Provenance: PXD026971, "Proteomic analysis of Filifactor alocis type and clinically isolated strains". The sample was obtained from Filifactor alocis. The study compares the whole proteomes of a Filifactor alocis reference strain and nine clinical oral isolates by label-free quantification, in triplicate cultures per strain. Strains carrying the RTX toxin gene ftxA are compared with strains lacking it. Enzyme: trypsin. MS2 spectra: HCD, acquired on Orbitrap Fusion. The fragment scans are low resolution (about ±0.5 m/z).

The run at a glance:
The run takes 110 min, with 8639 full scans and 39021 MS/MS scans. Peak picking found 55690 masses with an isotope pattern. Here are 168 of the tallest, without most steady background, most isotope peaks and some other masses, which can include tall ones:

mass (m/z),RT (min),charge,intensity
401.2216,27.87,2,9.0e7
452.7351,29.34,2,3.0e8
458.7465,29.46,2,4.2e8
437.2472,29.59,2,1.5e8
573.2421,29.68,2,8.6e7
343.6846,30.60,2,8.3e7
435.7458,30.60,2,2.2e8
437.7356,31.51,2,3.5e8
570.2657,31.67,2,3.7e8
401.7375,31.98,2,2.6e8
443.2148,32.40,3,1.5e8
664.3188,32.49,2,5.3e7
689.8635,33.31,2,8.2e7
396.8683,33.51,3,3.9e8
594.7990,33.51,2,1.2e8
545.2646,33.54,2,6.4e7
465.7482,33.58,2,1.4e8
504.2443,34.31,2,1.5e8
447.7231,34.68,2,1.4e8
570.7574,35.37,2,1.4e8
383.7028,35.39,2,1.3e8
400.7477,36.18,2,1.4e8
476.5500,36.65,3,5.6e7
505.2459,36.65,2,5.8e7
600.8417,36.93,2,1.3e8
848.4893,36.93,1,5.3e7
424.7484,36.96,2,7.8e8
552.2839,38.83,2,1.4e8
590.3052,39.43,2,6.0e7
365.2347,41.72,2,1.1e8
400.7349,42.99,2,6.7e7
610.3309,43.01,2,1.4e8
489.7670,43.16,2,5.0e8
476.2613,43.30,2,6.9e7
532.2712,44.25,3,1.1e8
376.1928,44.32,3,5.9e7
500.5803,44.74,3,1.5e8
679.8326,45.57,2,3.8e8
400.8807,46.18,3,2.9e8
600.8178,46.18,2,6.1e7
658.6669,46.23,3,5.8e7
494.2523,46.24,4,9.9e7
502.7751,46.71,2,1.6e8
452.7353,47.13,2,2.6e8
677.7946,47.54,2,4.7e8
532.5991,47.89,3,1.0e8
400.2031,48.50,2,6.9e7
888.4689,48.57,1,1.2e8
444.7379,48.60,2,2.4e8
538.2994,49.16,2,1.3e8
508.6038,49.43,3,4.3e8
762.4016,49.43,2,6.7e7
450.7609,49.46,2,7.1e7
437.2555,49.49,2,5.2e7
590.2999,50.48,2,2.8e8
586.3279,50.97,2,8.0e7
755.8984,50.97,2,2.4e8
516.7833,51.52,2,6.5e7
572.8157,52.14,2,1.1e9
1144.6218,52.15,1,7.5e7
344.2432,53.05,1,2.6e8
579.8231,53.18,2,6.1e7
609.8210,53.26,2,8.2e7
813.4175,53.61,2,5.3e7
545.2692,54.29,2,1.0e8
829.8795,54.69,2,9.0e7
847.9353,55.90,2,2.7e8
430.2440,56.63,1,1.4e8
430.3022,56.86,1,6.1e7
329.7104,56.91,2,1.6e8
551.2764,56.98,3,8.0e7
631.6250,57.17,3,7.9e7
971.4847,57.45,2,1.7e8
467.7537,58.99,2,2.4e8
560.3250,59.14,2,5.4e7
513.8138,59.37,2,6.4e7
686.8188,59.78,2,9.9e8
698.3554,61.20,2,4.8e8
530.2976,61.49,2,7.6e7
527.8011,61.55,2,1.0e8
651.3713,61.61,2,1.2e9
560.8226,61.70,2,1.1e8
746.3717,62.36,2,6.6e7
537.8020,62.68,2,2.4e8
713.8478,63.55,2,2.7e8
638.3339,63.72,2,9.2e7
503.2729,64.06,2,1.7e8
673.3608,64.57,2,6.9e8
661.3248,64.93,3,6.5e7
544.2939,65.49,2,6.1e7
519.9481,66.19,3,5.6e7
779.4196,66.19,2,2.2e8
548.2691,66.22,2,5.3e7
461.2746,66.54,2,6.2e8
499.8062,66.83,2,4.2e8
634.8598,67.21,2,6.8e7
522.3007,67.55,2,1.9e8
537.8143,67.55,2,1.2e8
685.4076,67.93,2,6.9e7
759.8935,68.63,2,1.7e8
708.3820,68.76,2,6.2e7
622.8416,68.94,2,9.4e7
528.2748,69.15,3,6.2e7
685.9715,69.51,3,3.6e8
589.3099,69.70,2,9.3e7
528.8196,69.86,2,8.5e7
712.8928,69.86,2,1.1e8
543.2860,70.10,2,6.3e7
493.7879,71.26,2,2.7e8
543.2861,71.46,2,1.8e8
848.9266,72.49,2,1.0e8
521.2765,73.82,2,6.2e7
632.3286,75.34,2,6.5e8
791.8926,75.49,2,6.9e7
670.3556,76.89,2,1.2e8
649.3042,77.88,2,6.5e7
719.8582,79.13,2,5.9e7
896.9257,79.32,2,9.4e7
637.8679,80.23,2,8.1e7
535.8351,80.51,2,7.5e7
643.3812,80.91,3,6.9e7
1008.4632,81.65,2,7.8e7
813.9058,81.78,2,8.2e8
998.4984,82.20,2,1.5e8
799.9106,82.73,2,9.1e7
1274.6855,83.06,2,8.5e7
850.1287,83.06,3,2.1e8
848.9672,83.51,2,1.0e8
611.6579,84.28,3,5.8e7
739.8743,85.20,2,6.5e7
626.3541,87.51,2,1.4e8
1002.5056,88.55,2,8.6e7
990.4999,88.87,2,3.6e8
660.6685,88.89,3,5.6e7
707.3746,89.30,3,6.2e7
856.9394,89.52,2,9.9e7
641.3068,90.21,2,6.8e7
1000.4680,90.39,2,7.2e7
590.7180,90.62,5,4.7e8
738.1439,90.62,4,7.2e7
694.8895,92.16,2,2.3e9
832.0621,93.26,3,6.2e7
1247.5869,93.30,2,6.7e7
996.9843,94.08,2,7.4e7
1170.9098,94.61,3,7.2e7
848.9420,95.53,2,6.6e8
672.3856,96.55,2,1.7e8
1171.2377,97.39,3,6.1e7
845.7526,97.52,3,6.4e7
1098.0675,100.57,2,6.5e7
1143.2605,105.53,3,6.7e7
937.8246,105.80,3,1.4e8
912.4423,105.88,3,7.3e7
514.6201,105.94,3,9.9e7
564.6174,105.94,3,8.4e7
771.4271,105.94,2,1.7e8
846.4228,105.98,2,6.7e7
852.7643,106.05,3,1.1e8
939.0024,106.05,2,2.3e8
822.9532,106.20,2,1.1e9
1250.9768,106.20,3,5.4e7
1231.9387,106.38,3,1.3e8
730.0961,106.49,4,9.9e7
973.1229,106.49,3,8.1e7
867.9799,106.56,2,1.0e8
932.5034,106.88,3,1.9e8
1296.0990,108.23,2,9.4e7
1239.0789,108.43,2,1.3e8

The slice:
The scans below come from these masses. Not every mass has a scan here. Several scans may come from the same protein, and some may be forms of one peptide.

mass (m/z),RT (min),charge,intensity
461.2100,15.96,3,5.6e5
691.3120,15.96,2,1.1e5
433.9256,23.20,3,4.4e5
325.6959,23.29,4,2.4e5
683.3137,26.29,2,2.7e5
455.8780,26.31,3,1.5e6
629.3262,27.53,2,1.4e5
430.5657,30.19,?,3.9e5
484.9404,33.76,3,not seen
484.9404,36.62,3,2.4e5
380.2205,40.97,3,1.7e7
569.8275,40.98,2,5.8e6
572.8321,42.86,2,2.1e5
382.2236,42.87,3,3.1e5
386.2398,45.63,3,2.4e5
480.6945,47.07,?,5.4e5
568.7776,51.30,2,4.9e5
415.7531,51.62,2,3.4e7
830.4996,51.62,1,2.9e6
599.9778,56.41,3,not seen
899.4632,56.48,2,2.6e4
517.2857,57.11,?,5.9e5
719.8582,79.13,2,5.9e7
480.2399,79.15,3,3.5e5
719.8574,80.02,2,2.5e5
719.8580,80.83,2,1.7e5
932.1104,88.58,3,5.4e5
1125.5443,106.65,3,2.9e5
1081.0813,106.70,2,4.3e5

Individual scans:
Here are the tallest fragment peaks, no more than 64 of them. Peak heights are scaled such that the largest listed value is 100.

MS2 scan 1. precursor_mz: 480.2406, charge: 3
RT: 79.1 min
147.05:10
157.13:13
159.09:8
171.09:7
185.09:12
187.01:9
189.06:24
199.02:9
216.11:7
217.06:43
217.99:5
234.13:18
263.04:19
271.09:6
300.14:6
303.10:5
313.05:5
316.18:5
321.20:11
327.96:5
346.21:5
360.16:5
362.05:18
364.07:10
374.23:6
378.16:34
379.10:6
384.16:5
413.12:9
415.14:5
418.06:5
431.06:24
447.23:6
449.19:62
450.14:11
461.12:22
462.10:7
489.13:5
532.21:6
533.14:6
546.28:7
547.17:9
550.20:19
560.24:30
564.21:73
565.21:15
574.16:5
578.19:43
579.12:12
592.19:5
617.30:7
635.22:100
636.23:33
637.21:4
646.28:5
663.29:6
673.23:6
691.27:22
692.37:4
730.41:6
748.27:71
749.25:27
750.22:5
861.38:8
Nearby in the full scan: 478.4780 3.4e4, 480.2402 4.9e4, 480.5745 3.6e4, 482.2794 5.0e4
Annotation: 147.05 y1 +K; 234.13 y2 +S; 321.20 y3 +S; 378.16 y4 +G; 449.19 y5 +A; 564.21 y6 +D; 635.22 y7 +A; 748.27 y8 +L; 861.38 y9 +I; 217.06 b2 +SE; 364.07 b3 +F; 578.19 b5 +DV; 691.27 b6 +I; 216.11 y2-H2O; 303.10 y3-H2O; 360.16 y4-H2O; 546.28 y6-H2O; 547.17 y6-NH3; 199.02 b2-H2O; 461.12 b4-H2O; 673.23 b6-H2O; 189.06 a2; 550.20 a5; 663.29 a6; 560.24 b11^2 or b5-H2O; 379.10 y4+i; 450.14 y5+i; 462.10 b4-H2O+i; 565.21 y6+i; 579.12 b5+i; 636.23 y7+i; 692.37 b6+i; 749.25 y8+i
Best hit: SEFDVILADAGSSK (confidence 0.99)
Source protein: Large ribosomal subunit protein bL12 (rplL, D6GQ77)

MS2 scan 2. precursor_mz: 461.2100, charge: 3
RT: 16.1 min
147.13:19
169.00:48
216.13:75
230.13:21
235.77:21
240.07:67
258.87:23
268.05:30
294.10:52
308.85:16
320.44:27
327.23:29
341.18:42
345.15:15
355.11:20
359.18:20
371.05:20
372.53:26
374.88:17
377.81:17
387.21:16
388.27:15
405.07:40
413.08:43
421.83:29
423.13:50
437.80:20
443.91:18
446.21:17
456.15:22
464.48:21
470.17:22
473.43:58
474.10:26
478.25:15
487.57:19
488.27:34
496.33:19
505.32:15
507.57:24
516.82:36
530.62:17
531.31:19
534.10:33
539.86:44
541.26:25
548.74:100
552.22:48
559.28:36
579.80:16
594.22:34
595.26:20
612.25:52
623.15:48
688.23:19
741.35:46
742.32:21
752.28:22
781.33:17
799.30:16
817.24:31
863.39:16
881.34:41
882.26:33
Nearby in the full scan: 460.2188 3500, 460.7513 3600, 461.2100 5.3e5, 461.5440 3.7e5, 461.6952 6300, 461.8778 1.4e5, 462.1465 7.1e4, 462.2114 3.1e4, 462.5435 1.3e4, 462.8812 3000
Annotation: 147.13 y1 +K; 294.10 y2 +M[Oxidation]; 423.13 y3 +E; 552.22 y4 +E; 623.15 y5 +A; 752.28 y6 +E; 881.34 y7 +E; 505.32 y8^2 +K; 548.74 y9^2 +S; 169.00 b2-H2O; 268.05 b3-H2O; 355.11 b4-H2O; 345.15 a4
Best hit: EGVSKEEAEEM[Oxidation]K (confidence 0.99)
Source protein: Large ribosomal subunit protein bL12 (rplL, D6GQ77)

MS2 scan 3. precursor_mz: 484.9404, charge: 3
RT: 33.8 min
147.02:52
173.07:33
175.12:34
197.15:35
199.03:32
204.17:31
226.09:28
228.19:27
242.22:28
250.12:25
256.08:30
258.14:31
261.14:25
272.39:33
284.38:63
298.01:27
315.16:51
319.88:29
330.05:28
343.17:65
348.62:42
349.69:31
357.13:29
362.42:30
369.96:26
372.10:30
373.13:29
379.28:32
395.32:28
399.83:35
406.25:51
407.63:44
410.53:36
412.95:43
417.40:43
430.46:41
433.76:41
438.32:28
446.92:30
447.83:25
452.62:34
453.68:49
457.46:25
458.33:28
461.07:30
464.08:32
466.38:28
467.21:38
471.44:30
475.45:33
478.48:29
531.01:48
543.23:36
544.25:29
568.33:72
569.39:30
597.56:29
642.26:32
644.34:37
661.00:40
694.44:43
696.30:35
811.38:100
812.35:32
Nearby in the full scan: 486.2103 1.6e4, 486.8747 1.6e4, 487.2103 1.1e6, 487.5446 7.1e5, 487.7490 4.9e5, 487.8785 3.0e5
Annotation: 147.02 y1 +K; 343.17 y3 +PV; 568.33 y5 +PK; 696.30 y7 +GA; 348.62 y7^2; 811.38 y8 +D; 406.25 y8^2; 315.16 b3 +DAK; 543.23 b5 +DL; 642.26 b6 +V; 379.28 b7^2 +D; 407.63 b8^2 +G; 228.19 y2-H2O; 446.92 y9-H2O^2 or y13^3; 569.39 y5+i; 812.35 y8+i
Best hit: DAKDLVDGAPKPVK (confidence 0.99)
Source protein: Large ribosomal subunit protein bL12 (rplL, D6GQ77)

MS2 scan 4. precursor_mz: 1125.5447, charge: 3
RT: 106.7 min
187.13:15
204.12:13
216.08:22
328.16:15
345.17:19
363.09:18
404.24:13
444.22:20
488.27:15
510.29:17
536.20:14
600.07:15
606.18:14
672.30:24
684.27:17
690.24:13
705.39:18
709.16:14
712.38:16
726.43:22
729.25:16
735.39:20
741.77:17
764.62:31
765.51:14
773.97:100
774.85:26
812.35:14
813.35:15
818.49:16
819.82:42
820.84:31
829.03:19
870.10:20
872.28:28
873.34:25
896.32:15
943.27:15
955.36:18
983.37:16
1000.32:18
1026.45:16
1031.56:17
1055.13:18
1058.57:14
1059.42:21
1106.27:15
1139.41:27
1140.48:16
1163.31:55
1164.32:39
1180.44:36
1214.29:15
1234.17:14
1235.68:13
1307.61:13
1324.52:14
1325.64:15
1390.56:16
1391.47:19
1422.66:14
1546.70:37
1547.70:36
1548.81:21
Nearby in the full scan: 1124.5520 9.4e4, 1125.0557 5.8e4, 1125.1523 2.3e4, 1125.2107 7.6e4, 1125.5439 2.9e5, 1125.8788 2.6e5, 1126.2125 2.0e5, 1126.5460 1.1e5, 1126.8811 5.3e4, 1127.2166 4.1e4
Annotation: 363.09 y3 +TDK; 510.29 y4 +F; 712.38 y6 +SD; 1000.32 y8 +QC[Carbamidomethyl]; 1163.31 y9 +Y; 1390.56 y11 +NI; 1422.66 y24^2; 216.08 b2 +SQ; 345.17 b3 +E; 444.22 b4 +V; 943.27 b9; 1058.57 b10 +D; 672.30 b12^2 +RE; 829.03 b15^2 +IVT; 1106.27 b20^2; 1325.64 b12-H2O; 819.82 b15-H2O^2; 872.28 y7 or b8; 983.37 y8-NH3 or b18-H2O^2; 1164.32 y9+i
Best hit: SQEVSLVEADREIVTVVENIYQC[Carbamidomethyl]SDFTDK at M+1 (confidence 0.98)
Source protein: C4-type zinc ribbon domain-containing protein (HMPREF0389_00519, D6GSG1)

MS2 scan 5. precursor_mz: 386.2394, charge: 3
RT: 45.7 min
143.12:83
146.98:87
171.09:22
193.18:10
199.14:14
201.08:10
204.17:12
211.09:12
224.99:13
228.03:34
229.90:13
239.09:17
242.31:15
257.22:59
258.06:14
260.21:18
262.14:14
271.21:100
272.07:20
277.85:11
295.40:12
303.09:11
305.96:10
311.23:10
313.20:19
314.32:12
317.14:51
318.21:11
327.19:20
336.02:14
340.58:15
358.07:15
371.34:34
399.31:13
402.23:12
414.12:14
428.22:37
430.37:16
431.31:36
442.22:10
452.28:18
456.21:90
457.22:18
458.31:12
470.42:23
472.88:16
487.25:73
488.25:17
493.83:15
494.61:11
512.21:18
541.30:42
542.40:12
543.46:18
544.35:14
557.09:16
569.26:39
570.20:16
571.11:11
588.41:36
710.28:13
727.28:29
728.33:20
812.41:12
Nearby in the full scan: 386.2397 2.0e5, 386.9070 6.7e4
Annotation: 146.98 y1 +K; 260.21 y2 +L; 317.14 y3 +G; 430.37 y4 +L; 487.25 y5 +G; 588.41 y6 +T; 493.83 y9^2 +REI; 543.46 y10^2 +V; 171.09 b2 +AV; 327.19 b3 +R; 456.21 b4 +E; 569.26 b5 +I; 727.28 b7 +TG; 143.12 a2; 457.22 b4+i; 488.25 y5+i; 570.20 b5+i
Best hit: AVREITGLGLK (confidence 0.99)
Source protein: Large ribosomal subunit protein bL12 (rplL, D6GQ77)

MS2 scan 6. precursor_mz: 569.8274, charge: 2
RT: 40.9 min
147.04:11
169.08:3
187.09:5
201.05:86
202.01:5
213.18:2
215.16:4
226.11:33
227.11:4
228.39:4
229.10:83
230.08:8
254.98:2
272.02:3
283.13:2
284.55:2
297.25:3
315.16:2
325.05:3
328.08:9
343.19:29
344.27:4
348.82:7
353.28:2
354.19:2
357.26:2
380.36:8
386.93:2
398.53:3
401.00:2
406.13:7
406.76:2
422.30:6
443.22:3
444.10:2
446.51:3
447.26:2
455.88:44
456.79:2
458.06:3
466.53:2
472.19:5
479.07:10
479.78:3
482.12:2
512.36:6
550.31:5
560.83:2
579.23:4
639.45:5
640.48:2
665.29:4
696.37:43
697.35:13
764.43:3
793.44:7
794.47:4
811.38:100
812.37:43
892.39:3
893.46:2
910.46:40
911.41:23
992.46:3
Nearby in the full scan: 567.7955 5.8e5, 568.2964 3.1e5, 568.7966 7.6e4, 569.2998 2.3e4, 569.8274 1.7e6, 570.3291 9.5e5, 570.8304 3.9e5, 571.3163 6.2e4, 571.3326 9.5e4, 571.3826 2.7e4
Against scan 3, the neutral mass is about 314.16 Da lighter. Shared peaks include that scan's y1, y3, y7, y8 and y8^2. Moved by the same mass: scan 3's b5 to 229.10 (b2 here), b6 to 328.08 (b3 here).
Annotation: 147.04 y1 +K; 343.19 y3 +PV; 639.45 y6 +APK; 696.37 y7 +G; 811.38 y8 +D; 406.13 y8^2; 910.46 y9 +V; 455.88 y9^2; 512.36 y10^2 +L; 229.10 b2 +DL; 328.08 b3 +V; 443.22 b4 +D; 992.46 b10; 550.31 y5-H2O; 793.44 y8-H2O; 892.39 y9-H2O; 482.12 b5-H2O; 201.05 a2; 472.19 a5; 560.83 parent-H2O^2; 640.48 y6+i; 697.35 y7+i; 812.37 y8+i; 911.41 y9+i
Best hit: DLVDGAPKPVK (confidence 0.99)
Source protein: Large ribosomal subunit protein bL12 (rplL, D6GQ77)

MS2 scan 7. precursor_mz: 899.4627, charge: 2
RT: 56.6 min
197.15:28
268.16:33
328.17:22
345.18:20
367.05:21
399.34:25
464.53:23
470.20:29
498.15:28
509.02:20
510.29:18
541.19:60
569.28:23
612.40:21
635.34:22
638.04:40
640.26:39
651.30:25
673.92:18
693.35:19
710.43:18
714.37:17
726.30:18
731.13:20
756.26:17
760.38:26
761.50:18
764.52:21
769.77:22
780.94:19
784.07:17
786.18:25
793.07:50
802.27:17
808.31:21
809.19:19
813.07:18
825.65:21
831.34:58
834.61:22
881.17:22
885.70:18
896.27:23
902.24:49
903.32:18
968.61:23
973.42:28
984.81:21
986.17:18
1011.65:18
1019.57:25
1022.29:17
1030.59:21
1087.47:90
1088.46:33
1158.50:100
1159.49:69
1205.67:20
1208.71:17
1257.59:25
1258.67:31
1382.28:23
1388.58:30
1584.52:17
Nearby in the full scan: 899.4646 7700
Annotation: 760.38 y8; 831.34 y9 +A; 902.24 y10 +A; 973.42 y11 +A; 1030.59 y12 +G; 1087.47 y13 +G; 1158.50 y14 +A; 1257.59 y15 +V; 1388.58 y16 +M; 793.07 y18^2 +PV; 541.19 b6; 640.26 b7 +V; 896.27 b11; 693.35 b8-H2O; 903.32 y10+i; 1088.46 y13+i; 1159.49 y14+i
Best hit: AAAPVMVAGGAAAGGAAVEEK (confidence 0.99)
Source protein: Large ribosomal subunit protein bL12 (rplL, D6GQ77)

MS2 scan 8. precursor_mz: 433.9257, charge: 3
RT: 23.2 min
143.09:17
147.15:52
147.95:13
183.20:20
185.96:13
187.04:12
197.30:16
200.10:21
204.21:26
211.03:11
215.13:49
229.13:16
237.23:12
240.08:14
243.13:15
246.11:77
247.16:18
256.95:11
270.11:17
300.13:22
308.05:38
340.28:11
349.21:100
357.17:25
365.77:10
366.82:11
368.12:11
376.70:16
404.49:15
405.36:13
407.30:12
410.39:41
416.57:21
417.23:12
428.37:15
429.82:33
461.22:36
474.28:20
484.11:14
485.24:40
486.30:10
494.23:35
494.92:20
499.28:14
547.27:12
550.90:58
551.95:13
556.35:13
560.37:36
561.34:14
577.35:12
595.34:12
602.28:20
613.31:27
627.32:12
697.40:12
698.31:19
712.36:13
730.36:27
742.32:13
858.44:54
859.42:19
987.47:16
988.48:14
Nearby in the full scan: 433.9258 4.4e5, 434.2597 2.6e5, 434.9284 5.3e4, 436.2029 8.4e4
Annotation: 147.15 y1 +K; 246.11 y2 +V; 474.28 y4 +VE; 602.28 y5 +K; 730.36 y7 +GA; 365.77 y7^2; 858.44 y9 +GA; 429.82 y9^2; 987.47 y10 +E; 494.23 y10^2; 550.90 y11^2 +L; 410.39 y12^3 +K; 200.10 b2 +AK; 499.28 b5 +LEG; 627.32 b7 +AG; 698.31 b8 +A; 577.35 b12^2; 229.13 y2-NH3; 859.42 y9+i
Best hit: AKLEGAGAKVEVK (confidence 0.99)
Source protein: Large ribosomal subunit protein bL12 (rplL, D6GQ77)

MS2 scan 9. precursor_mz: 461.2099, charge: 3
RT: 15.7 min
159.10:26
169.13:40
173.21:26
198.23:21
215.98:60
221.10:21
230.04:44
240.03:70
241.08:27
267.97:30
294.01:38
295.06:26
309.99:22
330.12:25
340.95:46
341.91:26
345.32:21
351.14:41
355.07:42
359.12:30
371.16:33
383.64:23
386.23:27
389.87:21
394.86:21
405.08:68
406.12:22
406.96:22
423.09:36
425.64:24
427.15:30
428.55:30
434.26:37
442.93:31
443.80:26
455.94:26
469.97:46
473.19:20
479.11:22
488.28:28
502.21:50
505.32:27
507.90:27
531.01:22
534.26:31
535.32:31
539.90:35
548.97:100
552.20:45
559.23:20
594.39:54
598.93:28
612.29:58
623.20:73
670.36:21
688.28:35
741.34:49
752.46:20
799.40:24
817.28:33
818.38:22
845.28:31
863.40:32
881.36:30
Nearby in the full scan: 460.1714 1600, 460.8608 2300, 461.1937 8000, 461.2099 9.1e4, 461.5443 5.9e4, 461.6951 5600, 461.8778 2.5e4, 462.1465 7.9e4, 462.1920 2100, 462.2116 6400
The same precursor as scan 2 and at about the same time. Recurring here: that scan's y2, y3, y4, y5, y7, y8^2 and y9^2.
Annotation: 294.01 y2 +M[Oxidation]K; 423.09 y3 +E; 552.20 y4 +E; 623.20 y5 +A; 881.36 y7 +EE; 505.32 y8^2 +K; 548.97 y9^2 +S; 159.10 a2; 473.19 a5
Best hit: EGVSKEEAEEM[Oxidation]K (confidence 0.99)
Source protein: Large ribosomal subunit protein bL12 (rplL, D6GQ77)

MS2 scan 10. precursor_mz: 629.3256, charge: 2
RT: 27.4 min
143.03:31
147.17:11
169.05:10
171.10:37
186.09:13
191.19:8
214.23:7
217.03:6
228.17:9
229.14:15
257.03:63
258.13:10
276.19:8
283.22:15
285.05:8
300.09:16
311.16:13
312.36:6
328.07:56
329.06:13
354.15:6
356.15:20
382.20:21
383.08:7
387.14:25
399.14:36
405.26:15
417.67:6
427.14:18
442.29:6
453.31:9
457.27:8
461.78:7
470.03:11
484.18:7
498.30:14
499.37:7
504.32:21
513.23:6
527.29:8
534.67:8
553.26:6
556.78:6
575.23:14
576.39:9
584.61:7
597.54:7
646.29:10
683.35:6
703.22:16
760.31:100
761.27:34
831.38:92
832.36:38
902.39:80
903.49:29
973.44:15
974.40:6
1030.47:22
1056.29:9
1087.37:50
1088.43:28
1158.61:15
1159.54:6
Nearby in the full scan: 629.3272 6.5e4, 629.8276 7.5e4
Against scan 7, this peptide measures about 540.27 Da lighter. The peaks in common include scan 7's y8, y9, y10, y11, y12, y13 and y14. Moved by the same mass: scan 7's b11 to 356.15 (b5 here).
Annotation: 147.17 y1 +K; 276.19 y2 +E; 405.26 y3 +E; 504.32 y4 +V; 575.23 y5 +A; 646.29 y6 +A; 703.22 y7 +G; 760.31 y8 +G; 831.38 y9 +A; 902.39 y10 +A; 973.44 y11 +A; 1030.47 y12 +G; 1087.37 y13 +G; 1158.61 y14 +A; 171.10 b2 +VA; 228.17 b3 +G; 285.05 b4 +G; 356.15 b5 +A; 427.14 b6 +A; 498.30 b7 +A; 683.35 b10 +GGA; 387.14 y3-H2O; 143.03 a2; 257.03 a4; 328.07 a5; 399.14 a6; 527.29 a8; 761.27 y8+i; 832.36 y9+i; 903.49 y10+i; 974.40 y11+i; 1088.43 y13+i; 1159.54 y14+i
Best hit: VAGGAAAGGAAVEEK (confidence 0.99)
Source protein: Large ribosomal subunit protein bL12 (rplL, D6GQ77)

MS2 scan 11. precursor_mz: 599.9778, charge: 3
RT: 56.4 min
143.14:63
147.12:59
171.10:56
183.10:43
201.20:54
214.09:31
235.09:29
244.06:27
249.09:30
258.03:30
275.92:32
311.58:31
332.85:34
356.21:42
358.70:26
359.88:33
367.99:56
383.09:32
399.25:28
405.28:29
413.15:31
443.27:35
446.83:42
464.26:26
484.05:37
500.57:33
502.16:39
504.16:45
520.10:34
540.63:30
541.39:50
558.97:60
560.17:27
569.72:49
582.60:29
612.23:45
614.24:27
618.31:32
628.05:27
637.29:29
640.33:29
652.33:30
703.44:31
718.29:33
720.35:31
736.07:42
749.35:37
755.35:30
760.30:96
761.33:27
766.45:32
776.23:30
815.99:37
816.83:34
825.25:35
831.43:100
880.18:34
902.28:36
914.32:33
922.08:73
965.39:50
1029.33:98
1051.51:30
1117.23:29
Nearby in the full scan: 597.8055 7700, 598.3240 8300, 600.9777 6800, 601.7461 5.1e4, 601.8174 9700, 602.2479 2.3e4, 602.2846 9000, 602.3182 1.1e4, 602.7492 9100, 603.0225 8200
The same neutral mass as scan 7, in a different charge state and at about the same time. Shared peaks include scan 7's b6, b7, y8, y9 and y10.
Annotation: 147.12 y1 +K; 275.92 y2 +E; 405.28 y3 +E; 504.16 y4 +V; 703.44 y7 +GAA; 760.30 y8 +G; 831.43 y9 +A; 902.28 y10 +A; 143.14 b2 +AA; 214.09 b3 +A; 541.39 b6 +PVM; 640.33 b7 +V; 825.25 b10 +AGG; 413.15 b10^2; 520.10 b13^2 +AAA; 612.23 b16^2 +GGA; 258.03 y2-H2O; 761.33 y8+i
Best hit: AAAPVMVAGGAAAGGAAVEEK (confidence 0.99)
Source protein: Large ribosomal subunit protein bL12 (rplL, D6GQ77)

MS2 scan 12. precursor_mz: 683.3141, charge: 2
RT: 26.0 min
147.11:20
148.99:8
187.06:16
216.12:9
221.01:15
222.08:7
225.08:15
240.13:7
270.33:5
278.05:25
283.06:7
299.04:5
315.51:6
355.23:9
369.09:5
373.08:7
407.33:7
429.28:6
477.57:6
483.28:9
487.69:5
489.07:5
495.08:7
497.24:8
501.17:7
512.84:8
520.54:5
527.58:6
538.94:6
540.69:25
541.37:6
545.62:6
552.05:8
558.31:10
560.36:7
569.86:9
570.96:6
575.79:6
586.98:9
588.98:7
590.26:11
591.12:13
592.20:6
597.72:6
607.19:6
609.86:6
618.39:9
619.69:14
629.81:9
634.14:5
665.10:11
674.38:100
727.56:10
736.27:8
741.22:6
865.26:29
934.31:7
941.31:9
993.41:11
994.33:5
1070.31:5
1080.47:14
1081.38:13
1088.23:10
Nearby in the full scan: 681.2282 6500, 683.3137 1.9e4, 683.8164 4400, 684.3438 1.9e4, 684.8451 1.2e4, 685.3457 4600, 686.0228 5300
Against scan 9, this peptide measures about 15.99 Da lighter. Moved by the same mass, divided by the ion's charge: that scan's y2 to 278.05, y5 to 607.19, y7 to 865.26, y8^2 to 497.24, y9^2 to 540.69.
Annotation: 147.11 y1 +K; 278.05 y2 +M; 607.19 y5 +AEE; 736.27 y6 +E; 865.26 y7 +E; 993.41 y8 +K; 497.24 y8^2; 1080.47 y9 +S; 540.69 y9^2; 187.06 b2 +EG; 373.08 b4 +VS; 501.17 b5 +K; 355.23 b4-H2O; 483.28 b5-H2O; 741.22 b7-H2O; 941.31 b9-H2O; 590.26 y10^2 or y5-NH3; 674.38 parent-H2O^2; 994.33 y8+i
Best hit: EGVSKEEAEEMK (confidence 0.99)
Source protein: Large ribosomal subunit protein bL12 (rplL, D6GQ77)

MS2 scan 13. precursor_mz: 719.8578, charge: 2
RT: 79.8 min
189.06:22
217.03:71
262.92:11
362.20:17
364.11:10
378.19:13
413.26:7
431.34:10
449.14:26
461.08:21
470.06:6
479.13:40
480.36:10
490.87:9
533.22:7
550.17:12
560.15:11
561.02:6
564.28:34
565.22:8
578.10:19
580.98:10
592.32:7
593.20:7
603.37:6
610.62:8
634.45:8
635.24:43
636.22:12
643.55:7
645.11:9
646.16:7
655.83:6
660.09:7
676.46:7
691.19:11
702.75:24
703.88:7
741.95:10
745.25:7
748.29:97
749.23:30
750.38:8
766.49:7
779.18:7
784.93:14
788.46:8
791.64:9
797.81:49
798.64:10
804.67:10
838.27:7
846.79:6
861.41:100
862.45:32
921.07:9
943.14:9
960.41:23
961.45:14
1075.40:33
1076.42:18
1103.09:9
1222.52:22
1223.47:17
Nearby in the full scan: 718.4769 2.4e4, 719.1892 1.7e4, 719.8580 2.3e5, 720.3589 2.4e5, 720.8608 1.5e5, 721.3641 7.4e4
The same neutral mass as scan 1, at another charge. Recurring here: that scan's b5, b6, y4, y5, y6, y7, y8 and y9.
Annotation: 378.19 y4; 449.14 y5 +A; 564.28 y6 +D; 635.24 y7 +A; 748.29 y8 +L; 861.41 y9 +I; 431.34 y9^2; 960.41 y10 +V; 1075.40 y11 +D; 1222.52 y12 +F; 676.46 y13^2 +E; 217.03 b2 +SE; 364.11 b3 +F; 479.13 b4 +D; 578.10 b5 +V; 691.19 b6 +I; 461.08 b4-H2O; 560.15 b5-H2O; 189.06 a2; 550.17 a5; 565.22 y6+i; 636.22 y7+i; 749.23 y8+i; 862.45 y9+i; 961.45 y10+i; 1076.42 y11+i; 1223.47 y12+i
Best hit: SEFDVILADAGSSK (confidence 0.99)
Source protein: Large ribosomal subunit protein bL12 (rplL, D6GQ77)

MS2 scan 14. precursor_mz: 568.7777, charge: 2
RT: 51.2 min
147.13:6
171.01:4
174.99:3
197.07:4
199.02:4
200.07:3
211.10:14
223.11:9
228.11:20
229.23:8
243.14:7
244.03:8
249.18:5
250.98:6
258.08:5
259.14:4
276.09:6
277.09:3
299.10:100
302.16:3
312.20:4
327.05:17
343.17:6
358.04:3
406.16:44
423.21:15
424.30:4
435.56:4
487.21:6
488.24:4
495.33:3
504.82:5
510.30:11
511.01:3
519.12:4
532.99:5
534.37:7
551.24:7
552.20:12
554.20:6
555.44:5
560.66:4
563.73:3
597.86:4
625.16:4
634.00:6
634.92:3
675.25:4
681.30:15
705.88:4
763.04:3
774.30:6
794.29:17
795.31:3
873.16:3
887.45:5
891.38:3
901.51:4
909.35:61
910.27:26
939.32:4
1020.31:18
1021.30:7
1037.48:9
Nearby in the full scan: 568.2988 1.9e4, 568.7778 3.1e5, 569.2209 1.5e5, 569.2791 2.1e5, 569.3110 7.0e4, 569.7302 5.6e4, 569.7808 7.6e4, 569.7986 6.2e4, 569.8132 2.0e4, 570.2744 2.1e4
Annotation: 147.13 y1 +K; 276.09 y2 +E; 423.21 y3 +F; 552.20 y4 +E; 681.30 y5 +E; 794.29 y6 +L; 909.35 y7 +D; 1037.48 y8 +Q; 228.11 b2 +VQ; 343.17 b3 +D; 258.08 y2-H2O; 406.16 y3-NH3; 891.38 y7-H2O; 510.30 y8-H2O^2; 211.10 b2-NH3; 424.30 y3+i; 795.31 y6+i; 910.27 y7+i
Best hit: VQDLEEFEK (confidence 0.99)
Source protein: C4-type zinc ribbon domain-containing protein (HMPREF0389_00519, D6GSG1)

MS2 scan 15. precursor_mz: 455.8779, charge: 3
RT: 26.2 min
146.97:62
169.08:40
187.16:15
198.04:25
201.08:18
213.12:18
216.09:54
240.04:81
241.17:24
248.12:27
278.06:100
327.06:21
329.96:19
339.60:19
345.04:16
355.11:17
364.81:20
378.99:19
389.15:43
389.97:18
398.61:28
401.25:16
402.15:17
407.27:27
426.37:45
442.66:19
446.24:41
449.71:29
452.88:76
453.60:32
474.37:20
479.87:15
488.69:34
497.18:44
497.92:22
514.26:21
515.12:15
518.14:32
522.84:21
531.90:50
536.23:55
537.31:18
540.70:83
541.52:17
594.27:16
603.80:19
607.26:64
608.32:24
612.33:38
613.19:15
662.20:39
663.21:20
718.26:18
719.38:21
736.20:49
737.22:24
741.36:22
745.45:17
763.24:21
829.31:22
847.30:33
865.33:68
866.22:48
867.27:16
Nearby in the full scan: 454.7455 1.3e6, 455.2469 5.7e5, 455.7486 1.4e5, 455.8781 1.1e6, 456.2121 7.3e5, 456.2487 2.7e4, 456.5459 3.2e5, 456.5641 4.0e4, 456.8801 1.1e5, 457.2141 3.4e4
The same neutral mass as scan 12, at another charge and at about the same time. The peaks in common include that scan's y1, y2, y5, y6, y7, y8^2 and y9^2.
Annotation: 146.97 y1 +K; 278.06 y2 +M; 536.23 y4 +EE; 607.26 y5 +A; 736.20 y6 +E; 865.33 y7 +E; 497.18 y8^2 +K; 540.70 y9^2 +S; 718.26 y6-H2O; 355.11 b4-H2O; 187.16 b2 or b4^2; 537.31 y4+i; 608.32 y5+i; 737.22 y6+i; 866.22 y7+i
Best hit: EGVSKEEAEEMK (confidence 0.99)
Source protein: Large ribosomal subunit protein bL12 (rplL, D6GQ77)

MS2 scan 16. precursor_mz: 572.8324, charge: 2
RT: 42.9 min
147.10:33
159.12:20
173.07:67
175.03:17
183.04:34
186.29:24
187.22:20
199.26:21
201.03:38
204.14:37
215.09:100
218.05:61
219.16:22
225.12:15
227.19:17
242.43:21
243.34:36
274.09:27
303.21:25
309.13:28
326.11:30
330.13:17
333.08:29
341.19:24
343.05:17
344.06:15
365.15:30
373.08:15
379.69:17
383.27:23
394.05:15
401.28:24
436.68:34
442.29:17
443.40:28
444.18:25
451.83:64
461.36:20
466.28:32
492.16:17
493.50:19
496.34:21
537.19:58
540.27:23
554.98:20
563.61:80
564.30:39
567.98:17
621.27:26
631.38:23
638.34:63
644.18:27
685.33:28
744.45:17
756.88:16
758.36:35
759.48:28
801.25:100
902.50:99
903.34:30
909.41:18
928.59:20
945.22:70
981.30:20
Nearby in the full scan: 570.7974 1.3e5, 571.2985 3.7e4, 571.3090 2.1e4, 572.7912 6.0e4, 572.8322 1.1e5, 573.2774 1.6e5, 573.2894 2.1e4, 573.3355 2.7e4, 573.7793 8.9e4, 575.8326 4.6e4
Annotation: 147.10 y1 +K; 218.05 y2 +A; 333.08 y3 +D; 461.36 y4 +K; 631.38 y6 +GL; 744.45 y7 +L; 801.25 y8 +G; 902.50 y9 +T; 451.83 y9^2; 225.12 b2-H2O; 326.11 b3-H2O; 909.41 b9-H2O; 215.09 a2; 373.08 a4 or y7^2; 401.28 b4 or y8^2; 563.61 parent-H2O^2; 903.34 y9+i
Best hit: EITGLGLKDAK (confidence 0.99)
Source protein: Large ribosomal subunit protein bL12 (rplL, D6GQ77)

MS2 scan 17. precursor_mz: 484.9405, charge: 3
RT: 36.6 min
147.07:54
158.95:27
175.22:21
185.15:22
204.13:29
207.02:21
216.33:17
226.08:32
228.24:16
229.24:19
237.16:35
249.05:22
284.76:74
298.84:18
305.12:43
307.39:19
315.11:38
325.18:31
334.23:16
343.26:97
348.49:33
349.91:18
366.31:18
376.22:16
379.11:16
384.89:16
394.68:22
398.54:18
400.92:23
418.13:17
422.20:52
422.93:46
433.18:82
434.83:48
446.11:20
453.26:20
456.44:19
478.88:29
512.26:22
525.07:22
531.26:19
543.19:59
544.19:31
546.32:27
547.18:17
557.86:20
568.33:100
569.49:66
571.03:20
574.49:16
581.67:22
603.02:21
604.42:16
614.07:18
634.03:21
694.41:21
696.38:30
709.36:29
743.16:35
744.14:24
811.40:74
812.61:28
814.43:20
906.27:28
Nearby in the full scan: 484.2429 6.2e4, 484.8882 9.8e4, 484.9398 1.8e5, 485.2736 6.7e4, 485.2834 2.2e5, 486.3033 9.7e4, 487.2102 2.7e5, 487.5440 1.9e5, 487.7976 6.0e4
Same precursor as scan 3, but 3 min later. Shared peaks include scan 3's b5, b7^2, y1, y3, y5, y7, y7^2 and y8.
Annotation: 147.07 y1 +K; 343.26 y3 +PV; 568.33 y5 +PK; 284.76 y5^2; 696.38 y7 +GA; 348.49 y7^2; 811.40 y8 +D; 512.26 y10^2 +LV; 634.03 y12^2 +KD; 422.93 y12^3; 315.11 b3 +DAK; 543.19 b5 +DL; 379.11 b7^2 +VD; 814.43 b8 +G; 604.42 b12^2; 325.18 y3-H2O; 453.26 y4-H2O; 158.95 a2
Best hit: DAKDLVDGAPKPVK (confidence 0.99)
Source protein: Large ribosomal subunit protein bL12 (rplL, D6GQ77)

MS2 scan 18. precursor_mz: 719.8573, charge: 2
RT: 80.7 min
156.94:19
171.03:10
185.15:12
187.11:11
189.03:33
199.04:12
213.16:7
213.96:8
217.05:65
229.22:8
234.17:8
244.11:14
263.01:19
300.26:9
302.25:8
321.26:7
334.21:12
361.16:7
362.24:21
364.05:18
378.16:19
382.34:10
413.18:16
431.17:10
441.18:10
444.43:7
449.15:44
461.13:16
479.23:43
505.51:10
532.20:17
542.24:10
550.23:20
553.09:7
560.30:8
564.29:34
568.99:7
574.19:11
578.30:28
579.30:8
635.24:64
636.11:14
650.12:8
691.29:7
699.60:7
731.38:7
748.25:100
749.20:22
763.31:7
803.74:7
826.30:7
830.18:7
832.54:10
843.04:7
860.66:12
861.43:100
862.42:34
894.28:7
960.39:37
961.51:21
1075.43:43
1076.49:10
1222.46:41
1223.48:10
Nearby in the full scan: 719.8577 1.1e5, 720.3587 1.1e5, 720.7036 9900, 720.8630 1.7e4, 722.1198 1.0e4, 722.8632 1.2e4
The same neutral mass as scan 1, in a different charge state, but 2 min later. Shared peaks include that scan's y2, y3, y4, y5, y6, y7, y8 and y9.
Annotation: 234.17 y2 +SK; 321.26 y3 +S; 378.16 y4 +G; 449.15 y5 +A; 564.29 y6 +D; 635.24 y7 +A; 748.25 y8 +L; 861.43 y9 +I; 960.39 y10 +V; 1075.43 y11 +D; 1222.46 y12 +F; 217.05 b2 +SE; 364.05 b3 +F; 479.23 b4 +D; 578.30 b5 +V; 691.29 b6 +I; 361.16 y4-NH3; 731.38 y8-NH3; 199.04 b2-H2O; 461.13 b4-H2O; 560.30 b5-H2O; 189.03 a2; 550.23 a5; 431.17 y5-H2O or y9^2; 579.30 b5+i; 636.11 y7+i; 749.20 y8+i; 862.42 y9+i; 961.51 y10+i; 1076.49 y11+i; 1223.48 y12+i
Best hit: SEFDVILADAGSSK (confidence 0.99)
Source protein: Large ribosomal subunit protein bL12 (rplL, D6GQ77)

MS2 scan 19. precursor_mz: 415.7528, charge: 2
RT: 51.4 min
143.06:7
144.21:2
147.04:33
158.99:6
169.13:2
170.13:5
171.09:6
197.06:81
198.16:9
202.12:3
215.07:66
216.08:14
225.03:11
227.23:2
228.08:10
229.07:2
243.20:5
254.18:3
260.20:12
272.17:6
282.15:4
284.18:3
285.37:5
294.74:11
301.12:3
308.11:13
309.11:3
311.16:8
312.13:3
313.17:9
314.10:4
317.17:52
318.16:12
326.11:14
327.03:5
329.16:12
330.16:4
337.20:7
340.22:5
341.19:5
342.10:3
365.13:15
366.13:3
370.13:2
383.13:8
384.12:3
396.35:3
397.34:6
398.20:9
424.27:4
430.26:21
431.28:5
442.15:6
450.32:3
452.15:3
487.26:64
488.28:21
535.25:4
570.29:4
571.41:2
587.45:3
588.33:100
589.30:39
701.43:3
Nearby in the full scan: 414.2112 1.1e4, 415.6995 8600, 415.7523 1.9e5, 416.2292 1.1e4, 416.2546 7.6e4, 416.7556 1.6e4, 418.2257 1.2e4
Compared with scan 16, the neutral mass is about 314.16 Da lighter. Shared peaks include that scan's y1. Shifted by that mass, divided by the ion's charge: that scan's y6 to 317.17 (y3 here), y7 to 430.26 (y4 here), y8 to 487.26 (y5 here), y9 to 588.33 (y6 here), y9^2 to 294.74 (y6^2 here).
Annotation: 147.04 y1 +K; 260.20 y2 +L; 317.17 y3 +G; 430.26 y4 +L; 487.26 y5 +G; 588.33 y6 +T; 294.74 y6^2; 701.43 y7 +I; 570.29 y6-H2O; 225.03 b2-H2O; 326.11 b3-H2O; 383.13 b4-H2O; 215.07 a2; 384.12 b4-H2O+i; 431.28 y4+i; 488.28 y5+i; 589.30 y6+i
Best hit: EITGLGLK (confidence 0.99)
Source protein: Large ribosomal subunit protein bL12 (rplL, D6GQ77)

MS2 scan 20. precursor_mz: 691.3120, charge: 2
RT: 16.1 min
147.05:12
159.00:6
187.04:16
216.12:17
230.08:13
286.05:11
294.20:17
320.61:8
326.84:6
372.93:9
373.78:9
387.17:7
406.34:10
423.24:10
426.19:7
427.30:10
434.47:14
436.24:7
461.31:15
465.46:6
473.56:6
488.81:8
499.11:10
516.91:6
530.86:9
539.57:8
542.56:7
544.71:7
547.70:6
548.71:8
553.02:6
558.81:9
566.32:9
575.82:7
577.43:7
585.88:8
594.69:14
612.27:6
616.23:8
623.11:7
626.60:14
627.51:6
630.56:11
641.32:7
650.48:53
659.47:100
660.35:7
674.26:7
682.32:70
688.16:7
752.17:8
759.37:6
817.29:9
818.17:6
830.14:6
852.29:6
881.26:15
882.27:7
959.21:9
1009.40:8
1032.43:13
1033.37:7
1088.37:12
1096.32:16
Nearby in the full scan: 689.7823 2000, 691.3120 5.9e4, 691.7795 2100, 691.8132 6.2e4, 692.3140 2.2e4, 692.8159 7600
The same neutral mass as scan 2, in a different charge state and at about the same time. Shared peaks include scan 2's y1, y2, y3, y5, y6, y7 and y9^2.
Annotation: 147.05 y1 +K; 294.20 y2 +M[Oxidation]; 423.24 y3 +E; 623.11 y5 +AE; 752.17 y6 +E; 881.26 y7 +E; 1009.40 y8 +K; 1096.32 y9 +S; 548.71 y9^2; 187.04 b2 +EG; 286.05 b3 +V; 759.37 b7; 1088.37 b10 +AEE; 612.27 b6-H2O; 159.00 a2; 682.32 parent-H2O^2; 882.27 y7+i
Best hit: EGVSKEEAEEM[Oxidation]K (confidence 0.99)
Source protein: Large ribosomal subunit protein bL12 (rplL, D6GQ77)

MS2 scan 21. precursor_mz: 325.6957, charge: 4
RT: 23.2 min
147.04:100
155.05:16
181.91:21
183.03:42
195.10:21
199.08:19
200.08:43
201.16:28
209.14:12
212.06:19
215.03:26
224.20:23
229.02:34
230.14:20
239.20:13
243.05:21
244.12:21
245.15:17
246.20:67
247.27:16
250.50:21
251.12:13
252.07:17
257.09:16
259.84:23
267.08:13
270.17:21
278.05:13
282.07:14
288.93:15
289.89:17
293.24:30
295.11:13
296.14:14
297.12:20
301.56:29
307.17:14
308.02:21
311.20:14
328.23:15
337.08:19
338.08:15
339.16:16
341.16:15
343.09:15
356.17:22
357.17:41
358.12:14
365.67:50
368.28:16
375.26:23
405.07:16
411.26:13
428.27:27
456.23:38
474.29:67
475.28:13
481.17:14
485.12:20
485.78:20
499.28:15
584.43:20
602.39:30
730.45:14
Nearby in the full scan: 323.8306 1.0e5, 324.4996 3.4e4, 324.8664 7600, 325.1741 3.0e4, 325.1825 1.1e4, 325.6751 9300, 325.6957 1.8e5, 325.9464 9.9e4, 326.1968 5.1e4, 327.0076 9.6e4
Same neutral mass as scan 8, in a different charge state and at about the same time. Recurring here: that scan's b2, b5, y1, y2, y4, y5, y7 and y7^2.
Annotation: 147.04 y1 +K; 246.20 y2 +V; 375.26 y3 +E; 474.29 y4 +V; 602.39 y5 +K; 730.45 y7 +GA; 365.67 y7^2; 200.08 b2 +AK; 499.28 b5 +LEG; 456.23 y4-H2O; 475.28 y4+i
Best hit: AKLEGAGAKVEVK (confidence 0.99)
Source protein: Large ribosomal subunit protein bL12 (rplL, D6GQ77)

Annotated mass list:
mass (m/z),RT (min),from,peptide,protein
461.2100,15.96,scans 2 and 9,EGVSKEEAEEM[Oxidation]K,rplL
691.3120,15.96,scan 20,EGVSKEEAEEM[Oxidation]K,rplL
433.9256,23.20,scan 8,AKLEGAGAKVEVK,rplL
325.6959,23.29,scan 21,AKLEGAGAKVEVK,rplL
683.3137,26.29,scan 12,EGVSKEEAEEMK,rplL
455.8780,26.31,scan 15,EGVSKEEAEEMK,rplL
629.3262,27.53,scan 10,VAGGAAAGGAAVEEK,rplL
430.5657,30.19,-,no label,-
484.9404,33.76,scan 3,DAKDLVDGAPKPVK,rplL
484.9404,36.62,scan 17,DAKDLVDGAPKPVK,rplL
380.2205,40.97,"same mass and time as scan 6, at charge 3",DLVDGAPKPVK,rplL
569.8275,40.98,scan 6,DLVDGAPKPVK,rplL
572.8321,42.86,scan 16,EITGLGLKDAK,rplL
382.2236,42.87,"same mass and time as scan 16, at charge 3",EITGLGLKDAK,rplL
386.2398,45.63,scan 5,AVREITGLGLK,rplL
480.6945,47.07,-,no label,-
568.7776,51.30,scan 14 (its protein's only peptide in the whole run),VQDLEEFEK,C4-type zinc ribbon domain-containing protein (D6GSG1) (rests on one peptide)
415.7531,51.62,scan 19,EITGLGLK,rplL
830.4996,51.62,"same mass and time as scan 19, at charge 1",EITGLGLK,rplL
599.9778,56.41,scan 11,AAAPVMVAGGAAAGGAAVEEK,rplL
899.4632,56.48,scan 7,AAAPVMVAGGAAAGGAAVEEK,rplL
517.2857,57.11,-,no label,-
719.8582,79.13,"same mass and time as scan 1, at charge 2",SEFDVILADAGSSK,rplL
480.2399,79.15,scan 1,SEFDVILADAGSSK,rplL
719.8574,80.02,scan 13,SEFDVILADAGSSK,rplL
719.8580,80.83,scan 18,SEFDVILADAGSSK,rplL
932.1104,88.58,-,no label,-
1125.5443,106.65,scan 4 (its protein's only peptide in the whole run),SQEVSLVEADREIVTVVENIYQC[Carbamidomethyl]SDFTDK at M+1,C4-type zinc ribbon domain-containing protein (D6GSG1) (rests on one peptide)
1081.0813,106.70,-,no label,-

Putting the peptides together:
- Scans 1, 2, 3, 5, 6, 7, 8, 9, 10, 11, 12, 13, 15, 16, 17, 18, 19, 20 and 21: 10 peptides of Large ribosomal subunit protein bL12 (rplL, D6GQ77). These scans cover residues 33-67 and 73-122 of its 122 residues.
- Scans 4 and 14: 2 peptides of C4-type zinc ribbon domain-containing protein (HMPREF0389_00519, D6GSG1). These scans cover residues 37-45 and 60-88 of its 229 residues.